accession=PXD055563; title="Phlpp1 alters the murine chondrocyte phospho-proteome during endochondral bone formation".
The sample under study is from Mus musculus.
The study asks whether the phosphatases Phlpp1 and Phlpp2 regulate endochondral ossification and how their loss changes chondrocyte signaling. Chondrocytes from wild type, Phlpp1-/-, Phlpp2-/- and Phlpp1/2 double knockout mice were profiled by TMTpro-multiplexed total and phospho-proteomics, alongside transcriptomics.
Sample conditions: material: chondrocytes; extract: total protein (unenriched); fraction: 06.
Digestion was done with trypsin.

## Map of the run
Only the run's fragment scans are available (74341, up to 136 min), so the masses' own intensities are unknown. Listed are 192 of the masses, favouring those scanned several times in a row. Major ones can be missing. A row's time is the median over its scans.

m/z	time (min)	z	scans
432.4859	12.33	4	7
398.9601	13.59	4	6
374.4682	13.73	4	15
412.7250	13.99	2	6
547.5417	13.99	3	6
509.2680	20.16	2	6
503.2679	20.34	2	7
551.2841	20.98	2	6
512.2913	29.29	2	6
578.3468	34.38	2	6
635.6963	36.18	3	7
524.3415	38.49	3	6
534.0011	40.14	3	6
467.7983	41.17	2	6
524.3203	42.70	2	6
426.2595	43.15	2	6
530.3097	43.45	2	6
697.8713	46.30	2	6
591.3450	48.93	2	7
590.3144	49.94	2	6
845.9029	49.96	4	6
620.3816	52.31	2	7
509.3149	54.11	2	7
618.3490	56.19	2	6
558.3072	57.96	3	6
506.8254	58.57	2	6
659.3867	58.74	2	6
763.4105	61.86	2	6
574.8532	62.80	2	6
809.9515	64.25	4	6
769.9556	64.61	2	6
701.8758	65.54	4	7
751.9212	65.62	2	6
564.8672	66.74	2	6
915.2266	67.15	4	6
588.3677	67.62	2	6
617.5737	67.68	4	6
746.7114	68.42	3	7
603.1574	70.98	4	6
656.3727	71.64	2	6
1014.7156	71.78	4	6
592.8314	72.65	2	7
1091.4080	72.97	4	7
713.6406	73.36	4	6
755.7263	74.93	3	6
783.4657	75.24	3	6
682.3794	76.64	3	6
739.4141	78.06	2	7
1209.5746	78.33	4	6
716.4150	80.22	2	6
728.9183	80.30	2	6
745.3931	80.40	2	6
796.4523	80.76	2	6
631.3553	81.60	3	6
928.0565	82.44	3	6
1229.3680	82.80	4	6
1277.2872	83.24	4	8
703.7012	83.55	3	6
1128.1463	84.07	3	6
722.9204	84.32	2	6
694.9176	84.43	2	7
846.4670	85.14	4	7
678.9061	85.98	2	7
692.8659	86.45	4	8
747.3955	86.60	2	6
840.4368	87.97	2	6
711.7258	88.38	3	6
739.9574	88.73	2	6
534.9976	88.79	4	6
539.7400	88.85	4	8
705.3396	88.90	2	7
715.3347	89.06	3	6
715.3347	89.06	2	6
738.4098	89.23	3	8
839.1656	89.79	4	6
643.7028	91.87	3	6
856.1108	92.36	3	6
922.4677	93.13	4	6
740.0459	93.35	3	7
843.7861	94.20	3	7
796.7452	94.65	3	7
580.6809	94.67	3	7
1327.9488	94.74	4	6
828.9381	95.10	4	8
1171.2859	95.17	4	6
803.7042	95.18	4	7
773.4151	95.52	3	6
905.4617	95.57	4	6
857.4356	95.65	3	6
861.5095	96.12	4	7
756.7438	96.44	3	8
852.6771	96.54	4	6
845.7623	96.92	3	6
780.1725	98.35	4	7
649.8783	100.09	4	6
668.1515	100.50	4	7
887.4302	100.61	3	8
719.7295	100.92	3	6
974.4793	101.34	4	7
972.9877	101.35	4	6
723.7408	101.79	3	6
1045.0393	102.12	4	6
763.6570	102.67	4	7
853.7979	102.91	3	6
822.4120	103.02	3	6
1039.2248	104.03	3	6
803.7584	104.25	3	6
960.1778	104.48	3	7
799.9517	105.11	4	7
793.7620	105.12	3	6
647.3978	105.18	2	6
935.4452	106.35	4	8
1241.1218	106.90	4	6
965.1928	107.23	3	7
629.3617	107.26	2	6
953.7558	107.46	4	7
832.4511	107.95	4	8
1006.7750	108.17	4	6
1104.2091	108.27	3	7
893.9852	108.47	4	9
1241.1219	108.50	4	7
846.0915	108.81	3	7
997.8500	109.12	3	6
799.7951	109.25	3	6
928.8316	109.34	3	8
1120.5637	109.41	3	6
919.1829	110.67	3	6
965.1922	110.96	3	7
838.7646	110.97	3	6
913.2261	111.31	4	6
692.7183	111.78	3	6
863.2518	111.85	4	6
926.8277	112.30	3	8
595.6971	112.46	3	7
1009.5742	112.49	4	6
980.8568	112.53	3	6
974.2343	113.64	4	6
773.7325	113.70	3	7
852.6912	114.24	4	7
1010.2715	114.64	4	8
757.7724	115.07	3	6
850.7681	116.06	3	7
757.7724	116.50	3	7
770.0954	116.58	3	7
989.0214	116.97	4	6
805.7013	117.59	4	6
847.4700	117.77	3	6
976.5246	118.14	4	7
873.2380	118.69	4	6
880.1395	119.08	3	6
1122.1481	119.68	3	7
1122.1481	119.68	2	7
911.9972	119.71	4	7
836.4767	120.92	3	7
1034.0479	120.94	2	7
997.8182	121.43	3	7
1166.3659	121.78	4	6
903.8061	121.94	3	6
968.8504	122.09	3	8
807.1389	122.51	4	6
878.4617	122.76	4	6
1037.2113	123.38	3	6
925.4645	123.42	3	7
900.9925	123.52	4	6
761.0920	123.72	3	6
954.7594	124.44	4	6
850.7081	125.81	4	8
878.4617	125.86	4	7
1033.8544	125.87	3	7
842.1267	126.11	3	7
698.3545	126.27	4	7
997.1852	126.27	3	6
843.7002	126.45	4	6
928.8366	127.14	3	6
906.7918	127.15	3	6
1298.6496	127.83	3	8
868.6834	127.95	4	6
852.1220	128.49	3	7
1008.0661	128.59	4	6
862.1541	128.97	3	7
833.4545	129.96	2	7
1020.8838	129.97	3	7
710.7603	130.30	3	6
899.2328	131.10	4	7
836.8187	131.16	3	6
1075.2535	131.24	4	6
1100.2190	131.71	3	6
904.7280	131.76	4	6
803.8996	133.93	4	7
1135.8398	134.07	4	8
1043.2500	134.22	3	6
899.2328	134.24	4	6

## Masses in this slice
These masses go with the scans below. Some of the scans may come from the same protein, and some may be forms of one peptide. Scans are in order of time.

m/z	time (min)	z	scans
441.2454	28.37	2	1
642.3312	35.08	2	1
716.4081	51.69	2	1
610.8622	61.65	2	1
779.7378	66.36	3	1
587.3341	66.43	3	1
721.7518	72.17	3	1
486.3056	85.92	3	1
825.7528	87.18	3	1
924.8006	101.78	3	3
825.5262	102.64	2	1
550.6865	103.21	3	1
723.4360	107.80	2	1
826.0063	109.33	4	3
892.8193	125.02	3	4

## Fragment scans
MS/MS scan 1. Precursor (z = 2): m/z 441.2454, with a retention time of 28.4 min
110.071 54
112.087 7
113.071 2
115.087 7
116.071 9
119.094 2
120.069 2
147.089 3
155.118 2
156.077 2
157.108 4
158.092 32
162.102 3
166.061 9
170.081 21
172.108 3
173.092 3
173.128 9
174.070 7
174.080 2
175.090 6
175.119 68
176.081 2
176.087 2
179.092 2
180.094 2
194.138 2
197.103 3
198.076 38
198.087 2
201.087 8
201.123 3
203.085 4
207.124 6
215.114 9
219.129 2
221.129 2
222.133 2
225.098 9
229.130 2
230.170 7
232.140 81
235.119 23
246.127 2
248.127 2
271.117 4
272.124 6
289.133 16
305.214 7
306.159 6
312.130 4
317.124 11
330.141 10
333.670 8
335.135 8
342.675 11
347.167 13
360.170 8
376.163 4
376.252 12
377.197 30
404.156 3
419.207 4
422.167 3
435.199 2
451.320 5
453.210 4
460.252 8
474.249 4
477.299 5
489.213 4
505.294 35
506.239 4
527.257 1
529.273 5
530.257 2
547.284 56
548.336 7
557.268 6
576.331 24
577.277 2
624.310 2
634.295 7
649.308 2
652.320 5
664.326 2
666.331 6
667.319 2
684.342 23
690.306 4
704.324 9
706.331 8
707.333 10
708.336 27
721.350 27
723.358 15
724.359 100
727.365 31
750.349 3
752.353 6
Top candidate: no peptide assigned

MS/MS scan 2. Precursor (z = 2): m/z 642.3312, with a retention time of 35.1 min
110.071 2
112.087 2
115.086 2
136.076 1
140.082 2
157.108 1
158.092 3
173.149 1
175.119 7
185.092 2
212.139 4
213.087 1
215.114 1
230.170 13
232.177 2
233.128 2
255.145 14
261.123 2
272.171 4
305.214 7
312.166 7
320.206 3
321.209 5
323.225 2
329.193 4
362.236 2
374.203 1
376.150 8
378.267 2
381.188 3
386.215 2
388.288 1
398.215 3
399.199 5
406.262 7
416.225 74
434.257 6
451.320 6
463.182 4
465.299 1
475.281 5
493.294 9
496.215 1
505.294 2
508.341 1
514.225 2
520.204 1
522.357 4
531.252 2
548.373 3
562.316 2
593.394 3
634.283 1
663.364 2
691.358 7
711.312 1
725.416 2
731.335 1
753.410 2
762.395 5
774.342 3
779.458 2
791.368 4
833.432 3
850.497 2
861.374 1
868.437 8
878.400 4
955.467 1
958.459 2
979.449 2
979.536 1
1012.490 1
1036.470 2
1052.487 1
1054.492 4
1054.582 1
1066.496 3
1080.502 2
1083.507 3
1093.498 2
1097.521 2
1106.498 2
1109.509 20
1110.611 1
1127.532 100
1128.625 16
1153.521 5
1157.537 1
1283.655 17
Top candidate: (+304.21)-TSPYDSGPR (confidence 0.99)
Protein: Glycosaminoglycan xylosylkinase (Fam20b, Q8VCS3)
Fragment ions: [(175.119, "y1"), (272.171, "y2"), (329.193, "y3"), (416.225, "y4"), (531.252, "y5"), (791.368, "y7"), (878.400, "y8"), (406.262, "b1"), (493.294, "b2"), (753.410, "b4"), (868.437, "b5"), (955.467, "b6"), (1012.490, "b7"), (157.108, "y1-H2O"), (158.092, "y1-NH3"), (255.145, "y2-NH3"), (312.166, "y3-NH3"), (398.215, "y4-H2O"), (399.199, "y4-NH3"), (514.225, "y5-NH3"), (774.342, "y7-NH3"), (861.374, "y8-NH3"), (475.281, "b2-H2O"), (378.267, "a1"), (465.299, "a2"), (725.416, "a4"), (1283.655, "parent"), (376.150, "int PYD"), (463.182, "int SPYD"), (520.204, "int PYDSG"), (112.087, "imm(R-NH3)"), (136.076, "imm(Y)"), (305.214, "cleaved tag")]

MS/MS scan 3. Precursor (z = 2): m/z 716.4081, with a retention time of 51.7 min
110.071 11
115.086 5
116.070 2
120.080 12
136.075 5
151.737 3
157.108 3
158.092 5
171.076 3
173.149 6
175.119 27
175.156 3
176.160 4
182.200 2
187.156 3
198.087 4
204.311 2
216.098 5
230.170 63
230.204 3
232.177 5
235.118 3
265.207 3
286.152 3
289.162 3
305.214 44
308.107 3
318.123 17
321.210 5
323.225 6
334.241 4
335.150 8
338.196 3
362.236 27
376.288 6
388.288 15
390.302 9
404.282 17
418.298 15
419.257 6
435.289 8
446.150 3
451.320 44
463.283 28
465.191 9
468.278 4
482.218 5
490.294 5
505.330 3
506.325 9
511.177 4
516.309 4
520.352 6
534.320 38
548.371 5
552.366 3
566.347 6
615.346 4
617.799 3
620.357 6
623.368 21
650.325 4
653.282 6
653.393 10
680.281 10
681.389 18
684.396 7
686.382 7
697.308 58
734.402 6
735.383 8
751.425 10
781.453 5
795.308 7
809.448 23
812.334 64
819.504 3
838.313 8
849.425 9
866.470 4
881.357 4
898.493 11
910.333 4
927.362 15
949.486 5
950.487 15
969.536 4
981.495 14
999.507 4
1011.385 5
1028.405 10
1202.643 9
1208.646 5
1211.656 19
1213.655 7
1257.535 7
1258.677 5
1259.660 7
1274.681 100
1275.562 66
Top candidate: (+304.21)-GTAFQGDK(+304.21) (confidence 0.99)
Protein: Prolyl endopeptidase FAP (Fap, P97321)
Fragment ions: [(451.320, "y1"), (566.347, "y2"), (623.368, "y3"), (751.425, "y4"), (898.493, "y5"), (969.536, "y6"), (362.236, "b1"), (463.283, "b2"), (534.320, "b3"), (681.389, "b4"), (809.448, "b5"), (866.470, "b6"), (981.495, "b7"), (734.402, "y4-NH3"), (516.309, "b3-H2O"), (334.241, "a1"), (435.289, "a2"), (506.325, "a3"), (653.393, "a4"), (781.453, "a5"), (120.080, "imm(F)"), (305.214, "cleaved tag")]

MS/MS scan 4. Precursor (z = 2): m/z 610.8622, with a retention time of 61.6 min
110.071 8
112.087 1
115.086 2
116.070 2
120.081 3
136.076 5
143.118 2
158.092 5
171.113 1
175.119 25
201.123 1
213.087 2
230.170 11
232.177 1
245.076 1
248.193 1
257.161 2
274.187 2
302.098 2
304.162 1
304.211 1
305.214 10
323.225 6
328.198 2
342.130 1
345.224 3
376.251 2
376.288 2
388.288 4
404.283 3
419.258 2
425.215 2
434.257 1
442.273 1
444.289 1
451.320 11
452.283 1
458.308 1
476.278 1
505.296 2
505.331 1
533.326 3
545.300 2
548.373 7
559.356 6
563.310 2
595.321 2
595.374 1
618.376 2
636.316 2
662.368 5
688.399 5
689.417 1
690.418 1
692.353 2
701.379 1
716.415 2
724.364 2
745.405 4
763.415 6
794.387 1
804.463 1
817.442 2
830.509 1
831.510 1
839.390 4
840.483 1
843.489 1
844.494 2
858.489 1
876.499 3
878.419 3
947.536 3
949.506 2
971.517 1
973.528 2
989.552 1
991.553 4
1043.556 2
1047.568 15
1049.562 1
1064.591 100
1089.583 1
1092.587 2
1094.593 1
Top candidate: (+304.21)-VEETIAVR (confidence 0.99)
Protein: Platelet-derived growth factor receptor alpha (Pdgfra, P26618)
Fragment ions: [(175.119, "y1"), (274.187, "y2"), (345.224, "y3"), (458.308, "y4"), (559.356, "y5"), (688.399, "y6"), (817.442, "y7"), (404.283, "b1"), (533.326, "b2"), (662.368, "b3"), (763.415, "b4"), (876.499, "b5"), (947.536, "b6"), (158.092, "y1-NH3"), (257.161, "y2-NH3"), (328.198, "y3-NH3"), (745.405, "b4-H2O"), (858.489, "b5-H2O"), (376.288, "a1"), (505.331, "a2"), (112.087, "imm(R-NH3)"), (305.214, "cleaved tag")]

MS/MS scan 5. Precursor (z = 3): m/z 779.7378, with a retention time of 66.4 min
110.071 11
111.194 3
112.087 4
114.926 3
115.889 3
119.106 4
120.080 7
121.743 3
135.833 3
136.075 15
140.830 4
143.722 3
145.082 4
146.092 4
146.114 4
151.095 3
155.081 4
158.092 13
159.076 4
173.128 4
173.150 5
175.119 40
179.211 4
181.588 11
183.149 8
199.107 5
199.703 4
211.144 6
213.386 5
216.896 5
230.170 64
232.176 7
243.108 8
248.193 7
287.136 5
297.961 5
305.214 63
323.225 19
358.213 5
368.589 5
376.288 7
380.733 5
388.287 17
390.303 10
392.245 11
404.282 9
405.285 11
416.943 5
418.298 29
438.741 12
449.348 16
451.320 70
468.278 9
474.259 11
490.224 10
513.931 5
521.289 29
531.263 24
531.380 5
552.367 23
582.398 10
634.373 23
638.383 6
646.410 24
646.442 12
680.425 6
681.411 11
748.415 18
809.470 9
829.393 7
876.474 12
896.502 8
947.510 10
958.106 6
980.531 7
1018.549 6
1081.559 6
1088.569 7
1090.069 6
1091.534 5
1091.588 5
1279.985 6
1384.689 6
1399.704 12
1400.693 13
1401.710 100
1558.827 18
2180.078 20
Top candidate: (+304.21)-ILDYSC(+57.02)SQDRDTQK(+304.21) (confidence 0.75)
Protein: Ubiquitin carboxyl-terminal hydrolase 9X (Usp9x, P70398) (or a close relative), if the peptide is right
Fragment ions: [(451.320, "y1"), (680.425, "y3"), (418.298, "b1"), (531.380, "b2"), (646.410, "b3"), (809.470, "b4"), (896.502, "b5"), (829.393, "b11(2+)"), (390.303, "a1"), (112.087, "imm(R-NH3)"), (136.075, "imm(Y)"), (305.214, "cleaved tag")]

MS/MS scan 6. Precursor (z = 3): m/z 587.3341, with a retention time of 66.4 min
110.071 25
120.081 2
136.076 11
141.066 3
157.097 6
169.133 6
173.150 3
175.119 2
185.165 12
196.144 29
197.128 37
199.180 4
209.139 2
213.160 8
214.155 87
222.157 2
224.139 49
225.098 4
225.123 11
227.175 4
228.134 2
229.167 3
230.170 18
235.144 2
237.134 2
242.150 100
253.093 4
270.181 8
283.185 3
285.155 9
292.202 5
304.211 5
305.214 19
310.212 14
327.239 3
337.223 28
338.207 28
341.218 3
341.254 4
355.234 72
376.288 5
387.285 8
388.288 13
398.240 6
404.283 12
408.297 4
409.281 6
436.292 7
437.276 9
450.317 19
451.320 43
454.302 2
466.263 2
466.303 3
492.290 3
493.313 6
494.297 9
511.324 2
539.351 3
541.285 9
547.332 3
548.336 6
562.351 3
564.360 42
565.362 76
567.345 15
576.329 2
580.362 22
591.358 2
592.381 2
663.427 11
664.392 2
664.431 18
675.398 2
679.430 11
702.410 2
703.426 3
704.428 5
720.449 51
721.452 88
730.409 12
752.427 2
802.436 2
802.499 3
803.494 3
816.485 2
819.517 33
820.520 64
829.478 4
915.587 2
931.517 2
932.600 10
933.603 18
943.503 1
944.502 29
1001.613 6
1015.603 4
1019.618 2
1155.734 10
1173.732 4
Top candidate: (+304.21)-VYYVDHVEK(+304.21) (confidence 0.99)
Protein: E3 ubiquitin-protein ligase Itchy (Itch, Q8C863)
Fragment ions: [(451.320, "y1"), (580.362, "y2"), (679.430, "y3"), (816.485, "y4"), (931.517, "y5"), (466.263, "y5(2+)"), (404.283, "b1"), (567.345, "b2"), (730.409, "b3"), (829.478, "b4"), (944.502, "b5"), (541.285, "b6(2+)"), (562.351, "y2-H2O"), (376.288, "a1"), (539.351, "a2"), (702.410, "a3"), (110.071, "imm(H)"), (136.076, "imm(Y)"), (305.214, "cleaved tag")]

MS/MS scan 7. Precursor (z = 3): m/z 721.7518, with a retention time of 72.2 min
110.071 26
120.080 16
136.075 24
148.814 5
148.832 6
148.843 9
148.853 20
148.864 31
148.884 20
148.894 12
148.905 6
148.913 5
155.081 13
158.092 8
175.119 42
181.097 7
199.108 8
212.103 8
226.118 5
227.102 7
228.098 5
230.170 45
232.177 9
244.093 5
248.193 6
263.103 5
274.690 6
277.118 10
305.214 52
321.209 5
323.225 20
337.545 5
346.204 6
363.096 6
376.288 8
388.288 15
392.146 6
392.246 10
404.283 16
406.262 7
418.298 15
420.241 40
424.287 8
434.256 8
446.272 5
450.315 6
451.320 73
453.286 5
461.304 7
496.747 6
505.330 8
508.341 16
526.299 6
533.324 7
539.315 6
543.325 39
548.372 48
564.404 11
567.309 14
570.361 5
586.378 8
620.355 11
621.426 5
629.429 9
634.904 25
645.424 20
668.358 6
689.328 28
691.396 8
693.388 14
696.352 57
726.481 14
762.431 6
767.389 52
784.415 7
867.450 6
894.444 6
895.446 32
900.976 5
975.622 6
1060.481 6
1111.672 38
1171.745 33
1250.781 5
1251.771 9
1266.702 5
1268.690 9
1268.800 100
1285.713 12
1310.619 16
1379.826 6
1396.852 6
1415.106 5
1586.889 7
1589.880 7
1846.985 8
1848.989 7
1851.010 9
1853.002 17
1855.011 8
Top candidate: (+304.21)-DFEAQPPVK(+304.21)PGLTR (confidence 0.99)
Protein: SAM and SH3 domain-containing protein 1 (Sash1, P59808)
Fragment ions: [(175.119, "y1"), (446.272, "y4"), (543.325, "y5"), (975.622, "y6"), (1171.745, "y8"), (586.378, "y8(2+)"), (1268.800, "y9"), (634.904, "y9(2+)"), (1396.852, "y10"), (420.241, "b1"), (567.309, "b2"), (696.352, "b3"), (767.389, "b4"), (895.446, "b5"), (158.092, "y1-NH3"), (526.299, "y5-NH3"), (1250.781, "y9-H2O"), (1251.771, "y9-NH3"), (1379.826, "y10-NH3"), (392.246, "a1"), (539.315, "a2"), (668.358, "a3"), (867.450, "a5"), (629.429, "int PVK(+304.21)"), (726.481, "int PPVK(+304.21)"), (120.080, "imm(F)"), (305.214, "cleaved tag")]

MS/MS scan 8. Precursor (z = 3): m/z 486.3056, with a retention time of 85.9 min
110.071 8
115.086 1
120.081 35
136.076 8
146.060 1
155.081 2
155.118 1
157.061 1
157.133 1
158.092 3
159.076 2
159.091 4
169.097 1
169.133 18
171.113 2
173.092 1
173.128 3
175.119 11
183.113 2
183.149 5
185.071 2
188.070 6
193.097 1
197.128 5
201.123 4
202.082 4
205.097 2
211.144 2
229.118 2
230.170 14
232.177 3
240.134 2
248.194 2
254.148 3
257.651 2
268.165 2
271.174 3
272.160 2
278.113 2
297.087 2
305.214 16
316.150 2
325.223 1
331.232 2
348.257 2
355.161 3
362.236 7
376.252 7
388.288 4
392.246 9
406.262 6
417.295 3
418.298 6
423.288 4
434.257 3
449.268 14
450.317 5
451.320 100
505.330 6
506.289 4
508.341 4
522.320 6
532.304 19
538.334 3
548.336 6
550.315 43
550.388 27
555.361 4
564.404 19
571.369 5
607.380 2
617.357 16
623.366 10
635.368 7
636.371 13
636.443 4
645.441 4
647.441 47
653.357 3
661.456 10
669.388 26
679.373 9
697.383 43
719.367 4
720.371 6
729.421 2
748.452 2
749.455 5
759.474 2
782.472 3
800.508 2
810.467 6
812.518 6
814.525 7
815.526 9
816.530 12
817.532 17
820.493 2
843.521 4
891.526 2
Top candidate: (+304.21)-GSTFLPVK(+304.21) (confidence 0.99)
Protein: Platelet-derived growth factor receptor alpha (Pdgfra, P26618)
Fragment ions: [(451.320, "y1"), (550.388, "y2"), (647.441, "y3"), (548.336, "y7(2+)"), (362.236, "b1"), (449.268, "b2"), (550.315, "b3"), (697.383, "b4"), (810.467, "b5"), (532.304, "b3-H2O"), (679.373, "b4-H2O"), (522.320, "a3"), (669.388, "a4"), (782.472, "a5"), (169.133, "int PV-CO"), (183.149, "int LP-CO"), (197.128, "int PV"), (211.144, "int LP"), (120.081, "imm(F)"), (305.214, "cleaved tag")]

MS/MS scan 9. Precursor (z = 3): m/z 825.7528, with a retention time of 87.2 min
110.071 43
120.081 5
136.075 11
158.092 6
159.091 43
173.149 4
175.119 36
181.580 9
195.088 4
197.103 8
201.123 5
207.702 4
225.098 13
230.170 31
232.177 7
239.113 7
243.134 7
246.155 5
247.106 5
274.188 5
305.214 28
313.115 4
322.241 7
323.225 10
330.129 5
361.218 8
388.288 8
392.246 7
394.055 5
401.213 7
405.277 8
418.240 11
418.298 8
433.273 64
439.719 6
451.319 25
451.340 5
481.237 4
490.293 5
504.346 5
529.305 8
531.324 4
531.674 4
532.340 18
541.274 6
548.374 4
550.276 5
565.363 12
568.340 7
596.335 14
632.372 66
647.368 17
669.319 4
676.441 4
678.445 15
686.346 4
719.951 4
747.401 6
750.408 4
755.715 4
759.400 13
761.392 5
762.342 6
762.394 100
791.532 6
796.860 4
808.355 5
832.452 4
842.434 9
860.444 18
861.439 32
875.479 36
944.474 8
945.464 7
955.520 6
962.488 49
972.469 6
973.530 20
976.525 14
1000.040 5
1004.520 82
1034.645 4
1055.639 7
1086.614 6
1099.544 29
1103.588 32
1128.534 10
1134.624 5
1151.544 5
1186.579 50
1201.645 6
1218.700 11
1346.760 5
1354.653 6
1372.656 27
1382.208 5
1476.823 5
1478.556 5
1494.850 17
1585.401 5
Top candidate: (+304.21)-QVDDLEVWSHTNDTIGSVR (confidence 0.99)
Protein: Ubiquitin carboxyl-terminal hydrolase 9X (Usp9x, P70398)
Fragment ions: [(175.119, "y1"), (274.188, "y2"), (361.218, "y3"), (418.240, "y4"), (531.324, "y5"), (632.372, "y6"), (747.401, "y7"), (861.439, "y8"), (962.488, "y9"), (1099.544, "y10"), (550.276, "y10(2+)"), (1186.579, "y11"), (1372.656, "y12"), (433.273, "b1"), (532.340, "b2"), (647.368, "b3"), (762.394, "b4"), (875.479, "b5"), (1004.520, "b6"), (1103.588, "b7"), (158.092, "y1-NH3"), (401.213, "y4-NH3"), (944.474, "y9-H2O"), (945.464, "y9-NH3"), (541.274, "y10-H2O(2+)"), (1354.653, "y12-H2O"), (405.277, "a1"), (504.346, "a2"), (976.525, "a6"), (197.103, "int SH-CO"), (225.098, "int SH"), (239.113, "int HT"), (243.134, "int LE"), (330.129, "int VDD"), (110.071, "imm(H)"), (159.091, "imm(W)"), (305.214, "cleaved tag")]

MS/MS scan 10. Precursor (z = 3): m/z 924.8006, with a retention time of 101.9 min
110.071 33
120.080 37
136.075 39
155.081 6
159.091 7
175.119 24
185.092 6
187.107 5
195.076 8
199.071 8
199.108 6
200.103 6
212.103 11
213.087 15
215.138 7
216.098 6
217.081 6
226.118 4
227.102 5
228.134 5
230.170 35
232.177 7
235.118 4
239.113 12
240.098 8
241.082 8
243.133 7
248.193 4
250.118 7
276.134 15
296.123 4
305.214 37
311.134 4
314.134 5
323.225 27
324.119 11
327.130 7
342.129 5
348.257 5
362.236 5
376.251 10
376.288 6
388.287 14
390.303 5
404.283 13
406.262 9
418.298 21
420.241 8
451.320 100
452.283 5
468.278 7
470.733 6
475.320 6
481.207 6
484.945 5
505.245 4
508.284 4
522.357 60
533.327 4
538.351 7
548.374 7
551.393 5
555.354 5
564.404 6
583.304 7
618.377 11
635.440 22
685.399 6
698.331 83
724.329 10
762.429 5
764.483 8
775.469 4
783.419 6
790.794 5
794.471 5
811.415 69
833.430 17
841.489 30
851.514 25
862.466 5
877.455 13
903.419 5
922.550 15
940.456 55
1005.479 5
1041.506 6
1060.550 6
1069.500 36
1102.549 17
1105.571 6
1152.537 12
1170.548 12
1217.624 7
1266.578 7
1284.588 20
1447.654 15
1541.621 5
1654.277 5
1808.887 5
Top candidate: (+304.21)-YDDIEETNYFQQASELAK(+304.21) (confidence 0.99)
Protein: NADH-ubiquinone oxidoreductase 75 kDa subunit, mitochondrial (Ndufs1, Q91VD9)
Fragment ions: [(451.320, "y1"), (522.357, "y2"), (635.440, "y3"), (764.483, "y4"), (851.514, "y5"), (922.550, "y6"), (468.278, "b1"), (583.304, "b2"), (698.331, "b3"), (811.415, "b4"), (940.456, "b5"), (1069.500, "b6"), (1170.548, "b7"), (1284.588, "b8"), (1447.654, "b9"), (1152.537, "b7-H2O"), (1266.578, "b8-H2O"), (783.419, "a4"), (1041.506, "a6"), (199.071, "int SE-H2O"), (200.103, "int QA"), (215.138, "int IE-CO"), (216.098, "int TN"), (217.081, "int SE"), (243.133, "int IE"), (276.134, "int FQ"), (120.080, "imm(F)"), (136.075, "imm(Y)"), (305.214, "cleaved tag")]

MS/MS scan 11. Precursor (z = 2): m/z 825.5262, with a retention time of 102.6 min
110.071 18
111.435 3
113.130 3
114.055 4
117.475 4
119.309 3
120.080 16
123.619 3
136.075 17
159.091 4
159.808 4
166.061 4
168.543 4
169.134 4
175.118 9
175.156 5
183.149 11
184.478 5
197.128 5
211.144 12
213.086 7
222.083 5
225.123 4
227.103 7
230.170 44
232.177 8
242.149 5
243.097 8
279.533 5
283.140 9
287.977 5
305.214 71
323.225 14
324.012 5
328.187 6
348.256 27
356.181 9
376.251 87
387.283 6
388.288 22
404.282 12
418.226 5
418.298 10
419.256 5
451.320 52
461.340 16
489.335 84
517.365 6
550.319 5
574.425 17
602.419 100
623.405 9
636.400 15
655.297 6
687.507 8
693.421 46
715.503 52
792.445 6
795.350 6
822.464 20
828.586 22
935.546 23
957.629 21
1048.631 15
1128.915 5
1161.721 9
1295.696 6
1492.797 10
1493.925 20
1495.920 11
Top candidate: (+304.21)-ALLILEGGQK(+304.21) (confidence 0.99)
Protein: Glycosaminoglycan xylosylkinase (Fam20b, Q8VCS3)
Fragment ions: [(451.320, "y1"), (636.400, "y3"), (693.421, "y4"), (822.464, "y5"), (935.546, "y6"), (1048.631, "y7"), (1161.721, "y8"), (376.251, "b1"), (489.335, "b2"), (602.419, "b3"), (715.503, "b4"), (828.586, "b5"), (957.629, "b6"), (348.256, "a1"), (461.340, "a2"), (574.425, "a3"), (687.507, "a4"), (305.214, "cleaved tag")]

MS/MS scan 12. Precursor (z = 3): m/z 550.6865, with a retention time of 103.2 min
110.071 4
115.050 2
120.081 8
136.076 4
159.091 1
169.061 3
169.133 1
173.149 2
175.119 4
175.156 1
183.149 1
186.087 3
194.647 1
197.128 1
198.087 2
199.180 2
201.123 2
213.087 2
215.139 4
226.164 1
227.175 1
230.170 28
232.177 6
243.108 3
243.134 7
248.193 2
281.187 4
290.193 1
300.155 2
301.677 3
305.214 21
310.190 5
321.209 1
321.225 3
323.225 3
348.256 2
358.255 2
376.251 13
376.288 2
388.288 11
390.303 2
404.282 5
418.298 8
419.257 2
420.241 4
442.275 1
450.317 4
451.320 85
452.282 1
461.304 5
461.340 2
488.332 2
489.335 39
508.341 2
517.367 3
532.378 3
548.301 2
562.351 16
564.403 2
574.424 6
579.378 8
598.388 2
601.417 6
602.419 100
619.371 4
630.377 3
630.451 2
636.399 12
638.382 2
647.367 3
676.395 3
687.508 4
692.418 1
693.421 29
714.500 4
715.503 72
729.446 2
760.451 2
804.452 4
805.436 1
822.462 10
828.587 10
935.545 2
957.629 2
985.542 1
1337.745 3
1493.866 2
Same neutral mass as scan 11, at another charge. Shared peaks include that scan's b4, b5, b6, y1, y3, y4, y5 and y6.
Top candidate: (+304.21)-ALLILEGGQK(+304.21) (confidence 0.99)
Protein: Glycosaminoglycan xylosylkinase (Fam20b, Q8VCS3)
Fragment ions: [(451.320, "y1"), (226.164, "y1(2+)"), (579.378, "y2"), (290.193, "y2(2+)"), (636.399, "y3"), (693.421, "y4"), (822.462, "y5"), (935.545, "y6"), (376.251, "b1"), (489.335, "b2"), (602.419, "b3"), (715.503, "b4"), (828.587, "b5"), (957.629, "b6"), (562.351, "y2-NH3"), (619.371, "y3-NH3"), (310.190, "y3-NH3(2+)"), (676.395, "y4-NH3"), (804.452, "y5-H2O"), (805.436, "y5-NH3"), (348.256, "a1"), (461.340, "a2"), (574.424, "a3"), (687.508, "a4"), (115.050, "int GG"), (186.087, "int GQ"), (199.180, "int LL-CO"), (215.139, "int LE-CO"), (227.175, "int LL"), (243.108, "int GGQ"), (243.134, "int LE"), (300.155, "int LEG"), (305.214, "cleaved tag")]

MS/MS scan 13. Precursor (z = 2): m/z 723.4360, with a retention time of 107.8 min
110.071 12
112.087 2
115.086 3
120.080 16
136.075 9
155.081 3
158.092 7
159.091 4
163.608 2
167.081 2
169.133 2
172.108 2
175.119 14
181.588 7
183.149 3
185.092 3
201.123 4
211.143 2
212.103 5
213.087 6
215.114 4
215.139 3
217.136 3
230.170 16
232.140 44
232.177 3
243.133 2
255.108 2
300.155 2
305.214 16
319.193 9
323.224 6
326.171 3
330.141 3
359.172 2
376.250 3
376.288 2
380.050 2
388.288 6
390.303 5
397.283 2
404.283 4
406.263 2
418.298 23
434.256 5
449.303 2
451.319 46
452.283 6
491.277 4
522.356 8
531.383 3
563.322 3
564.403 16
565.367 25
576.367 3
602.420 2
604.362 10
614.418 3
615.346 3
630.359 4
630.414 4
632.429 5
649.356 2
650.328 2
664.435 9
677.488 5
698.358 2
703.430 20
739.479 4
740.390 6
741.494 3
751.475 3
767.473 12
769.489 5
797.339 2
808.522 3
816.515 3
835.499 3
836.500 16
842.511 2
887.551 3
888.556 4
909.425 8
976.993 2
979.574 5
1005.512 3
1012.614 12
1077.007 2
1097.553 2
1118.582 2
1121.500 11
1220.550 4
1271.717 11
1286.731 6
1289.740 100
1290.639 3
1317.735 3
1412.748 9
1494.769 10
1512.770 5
Top candidate: (+304.21)-EGIVIALVDGR (confidence 0.99)
Protein: Prolyl endopeptidase FAP (Fap, P97321)
Fragment ions: [(175.119, "y1"), (232.140, "y2"), (630.359, "y6"), (842.511, "y8"), (1012.614, "y10"), (434.256, "b1"), (491.277, "b2"), (604.362, "b3"), (703.430, "b4"), (816.515, "b5"), (887.551, "b6"), (158.092, "y1-NH3"), (215.114, "y2-NH3"), (330.141, "y3-NH3"), (406.263, "a1"), (576.367, "a3"), (112.087, "imm(R-NH3)"), (305.214, "cleaved tag")]

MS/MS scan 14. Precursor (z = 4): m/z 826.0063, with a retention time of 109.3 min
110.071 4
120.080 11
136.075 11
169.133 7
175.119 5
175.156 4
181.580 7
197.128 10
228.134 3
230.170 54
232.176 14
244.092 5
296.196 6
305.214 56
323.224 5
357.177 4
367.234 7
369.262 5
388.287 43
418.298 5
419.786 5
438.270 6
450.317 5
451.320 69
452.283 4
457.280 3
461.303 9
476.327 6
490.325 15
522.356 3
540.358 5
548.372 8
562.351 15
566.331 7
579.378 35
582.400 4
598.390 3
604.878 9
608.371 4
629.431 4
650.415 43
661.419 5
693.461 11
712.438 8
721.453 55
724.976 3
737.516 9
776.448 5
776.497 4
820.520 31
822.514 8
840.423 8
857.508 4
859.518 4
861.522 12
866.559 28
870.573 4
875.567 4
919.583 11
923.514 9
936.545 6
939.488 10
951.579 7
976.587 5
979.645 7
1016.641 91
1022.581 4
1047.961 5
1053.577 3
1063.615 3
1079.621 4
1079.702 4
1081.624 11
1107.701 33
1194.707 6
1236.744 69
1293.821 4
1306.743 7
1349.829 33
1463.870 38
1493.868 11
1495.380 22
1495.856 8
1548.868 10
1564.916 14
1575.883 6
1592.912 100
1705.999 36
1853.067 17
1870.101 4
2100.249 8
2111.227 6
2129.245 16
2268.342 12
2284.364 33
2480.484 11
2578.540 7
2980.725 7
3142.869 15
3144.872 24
Top candidate: (+304.21)-K(+304.21)ELQELNELFK(+304.21)PVVAAQK(+304.21) (confidence 0.99)
Protein: Zinc finger CCCH domain-containing protein 15 (Zc3h15, Q3TIV5)
Fragment ions: [(451.320, "y1"), (579.378, "y2"), (650.415, "y3"), (721.453, "y4"), (820.520, "y5"), (919.583, "y6"), (1016.641, "y7"), (724.976, "y8(2+)"), (976.587, "y12(2+)"), (737.516, "b1"), (369.262, "b1(2+)"), (866.559, "b2"), (979.645, "b3"), (490.325, "b3(2+)"), (1107.701, "b4"), (1236.744, "b5"), (1349.829, "b6"), (1463.870, "b7"), (1592.912, "b8"), (1705.999, "b9"), (1853.067, "b10"), (562.351, "y2-NH3"), (1575.883, "b8-NH3"), (2268.342, "b11-NH3"), (1079.702, "a4"), (1564.916, "a8"), (169.133, "int PV-CO"), (197.128, "int PV"), (228.134, "int LN"), (244.092, "int NE"), (296.196, "int PVV"), (357.177, "int ELN"), (367.234, "int PVVA"), (438.270, "int PVVAA"), (566.331, "int PVVAAQ"), (629.431, "int K(+304.21)PV"), (693.461, "int LFK(+304.21)"), (776.497, "int FK(+304.21)PV"), (120.080, "imm(F)"), (305.214, "cleaved tag")]

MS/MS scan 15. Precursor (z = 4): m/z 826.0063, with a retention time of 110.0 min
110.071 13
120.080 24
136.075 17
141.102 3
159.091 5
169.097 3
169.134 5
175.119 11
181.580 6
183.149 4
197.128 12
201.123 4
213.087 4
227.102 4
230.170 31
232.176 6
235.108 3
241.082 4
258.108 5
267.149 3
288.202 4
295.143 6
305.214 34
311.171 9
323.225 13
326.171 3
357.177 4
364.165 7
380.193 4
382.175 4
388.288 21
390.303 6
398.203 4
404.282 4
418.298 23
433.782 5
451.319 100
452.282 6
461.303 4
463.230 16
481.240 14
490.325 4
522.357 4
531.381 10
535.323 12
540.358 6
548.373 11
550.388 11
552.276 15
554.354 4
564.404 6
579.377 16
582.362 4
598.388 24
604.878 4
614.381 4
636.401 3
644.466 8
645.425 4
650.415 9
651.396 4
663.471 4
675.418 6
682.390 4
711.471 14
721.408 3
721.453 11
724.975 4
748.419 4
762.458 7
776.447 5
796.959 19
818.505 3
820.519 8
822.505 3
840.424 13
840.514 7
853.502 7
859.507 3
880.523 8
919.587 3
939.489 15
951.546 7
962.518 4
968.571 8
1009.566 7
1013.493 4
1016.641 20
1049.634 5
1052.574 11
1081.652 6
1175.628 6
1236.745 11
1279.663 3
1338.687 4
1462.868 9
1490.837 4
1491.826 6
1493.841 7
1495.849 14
Same precursor as scan 14. Shared peaks include scan 14's y1, y2, y3, y4, y5, y6, y7 and y8(2+).
Top candidate: (+304.21)-K(+304.21)ELQELNELFK(+304.21)PVVAAQK(+304.21) (confidence 0.99)
Protein: Zinc finger CCCH domain-containing protein 15 (Zc3h15, Q3TIV5)
Fragment ions: [(451.319, "y1"), (579.377, "y2"), (650.415, "y3"), (721.453, "y4"), (820.519, "y5"), (919.587, "y6"), (1016.641, "y7"), (724.975, "y8(2+)"), (651.396, "y12(3+)"), (433.782, "b2(2+)"), (490.325, "b3(2+)"), (554.354, "b4(2+)"), (1236.745, "b5"), (675.418, "b6(2+)"), (796.959, "b8(2+)"), (853.502, "b9(2+)"), (762.458, "b11(3+)"), (357.177, "int ELN"), (822.505, "int ELFK(+304.21)"), (120.080, "imm(F)"), (305.214, "cleaved tag")]

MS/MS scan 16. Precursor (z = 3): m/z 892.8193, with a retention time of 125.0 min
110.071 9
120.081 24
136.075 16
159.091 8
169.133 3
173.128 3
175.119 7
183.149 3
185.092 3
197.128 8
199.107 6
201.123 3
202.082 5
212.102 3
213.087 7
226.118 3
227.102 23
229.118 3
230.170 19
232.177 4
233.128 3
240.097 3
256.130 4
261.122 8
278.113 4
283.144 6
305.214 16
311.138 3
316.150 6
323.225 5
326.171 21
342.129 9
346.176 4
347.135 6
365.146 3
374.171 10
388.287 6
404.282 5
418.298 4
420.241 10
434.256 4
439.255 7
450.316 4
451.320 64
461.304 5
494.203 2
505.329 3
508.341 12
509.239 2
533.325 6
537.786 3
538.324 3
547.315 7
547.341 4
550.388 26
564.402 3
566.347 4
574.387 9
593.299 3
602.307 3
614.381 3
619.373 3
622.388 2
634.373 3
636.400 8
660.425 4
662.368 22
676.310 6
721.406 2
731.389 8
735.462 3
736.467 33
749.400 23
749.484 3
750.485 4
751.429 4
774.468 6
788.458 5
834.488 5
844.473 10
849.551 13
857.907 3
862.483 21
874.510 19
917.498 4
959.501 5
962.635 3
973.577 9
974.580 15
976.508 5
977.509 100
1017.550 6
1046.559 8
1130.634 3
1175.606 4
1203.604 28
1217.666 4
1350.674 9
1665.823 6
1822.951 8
Top candidate: (+304.21)-DLESIDPEFYNSLIWVK(+304.21) (confidence 0.85); or (+304.21)-DLESIDPEFYNSIVWIK(+304.21) (confidence 0.15)
Protein: E3 ubiquitin-protein ligase Itchy (Itch, Q8C863)
Fragment ions for the leading candidate: [(451.320, "y1"), (550.388, "y2"), (736.467, "y3"), (849.551, "y4"), (962.635, "y5"), (420.241, "b1"), (533.325, "b2"), (662.368, "b3"), (749.400, "b4"), (862.483, "b5"), (977.509, "b6"), (1203.604, "b8"), (1350.674, "b9"), (731.389, "b4-H2O"), (844.473, "b5-H2O"), (959.501, "b6-H2O"), (505.329, "a2"), (634.373, "a3"), (721.406, "a4"), (834.488, "a5"), (1175.606, "a8"), (173.128, "int SI-CO"), (185.092, "int DP-CO"), (199.107, "int PE-CO"), (201.123, "int SI"), (202.082, "int NS"), (213.087, "int DP"), (227.102, "int PE"), (229.118, "int ID"), (278.113, "int YN"), (283.144, "int FY-CO"), (311.138, "int FY"), (316.150, "int SID"), (326.171, "int IDP"), (342.129, "int DPE"), (347.135, "int YNS-H2O"), (365.146, "int YNS"), (374.171, "int PEF"), (120.081, "imm(F)"), (136.075, "imm(Y)"), (159.091, "imm(W)"), (305.214, "cleaved tag")]

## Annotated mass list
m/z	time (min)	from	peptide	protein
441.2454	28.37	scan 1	not assigned	-
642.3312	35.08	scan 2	(+304.21)-TSPYDSGPR	Fam20b
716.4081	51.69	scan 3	(+304.21)-GTAFQGDK(+304.21)	Fap
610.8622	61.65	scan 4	(+304.21)-VEETIAVR	Pdgfra
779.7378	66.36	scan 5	(+304.21)-ILDYSC(+57.02)SQDRDTQK(+304.21) (uncertain)	Usp9x (or a close relative), if the peptide is right
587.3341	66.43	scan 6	(+304.21)-VYYVDHVEK(+304.21)	Itch
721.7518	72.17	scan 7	(+304.21)-DFEAQPPVK(+304.21)PGLTR	Sash1
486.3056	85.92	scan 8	(+304.21)-GSTFLPVK(+304.21)	Pdgfra
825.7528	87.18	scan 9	(+304.21)-QVDDLEVWSHTNDTIGSVR	Usp9x
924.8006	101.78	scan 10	(+304.21)-YDDIEETNYFQQASELAK(+304.21)	Ndufs1
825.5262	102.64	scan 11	(+304.21)-ALLILEGGQK(+304.21)	Fam20b
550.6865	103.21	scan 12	(+304.21)-ALLILEGGQK(+304.21)	Fam20b
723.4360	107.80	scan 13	(+304.21)-EGIVIALVDGR	Fap
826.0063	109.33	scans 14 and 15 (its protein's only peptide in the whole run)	(+304.21)-K(+304.21)ELQELNELFK(+304.21)PVVAAQK(+304.21)	Zc3h15 (rests on one peptide)
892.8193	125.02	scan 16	(+304.21)-DLESIDPEFYNSLIWVK(+304.21)	Itch

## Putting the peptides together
- Scans 2, 11 and 12: 2 peptides of Glycosaminoglycan xylosylkinase (Fam20b, Q8VCS3). These scans cover residues 110-119 and 263-271 of its 409 residues.
- Scans 3 and 13: 2 peptides of Prolyl endopeptidase FAP (Fap, P97321). These scans cover residues 565-583 of its 761 residues.
- Scans 4 and 8: 2 peptides of Platelet-derived growth factor receptor alpha (Pdgfra, P26618). These scans cover residues 493-500 and 853-860 of its 1089 residues.
- Scans 6 and 16: 2 peptides of E3 ubiquitin-protein ligase Itchy (Itch, Q8C863). These scans cover residues 303-311 and 637-653 of its 864 residues.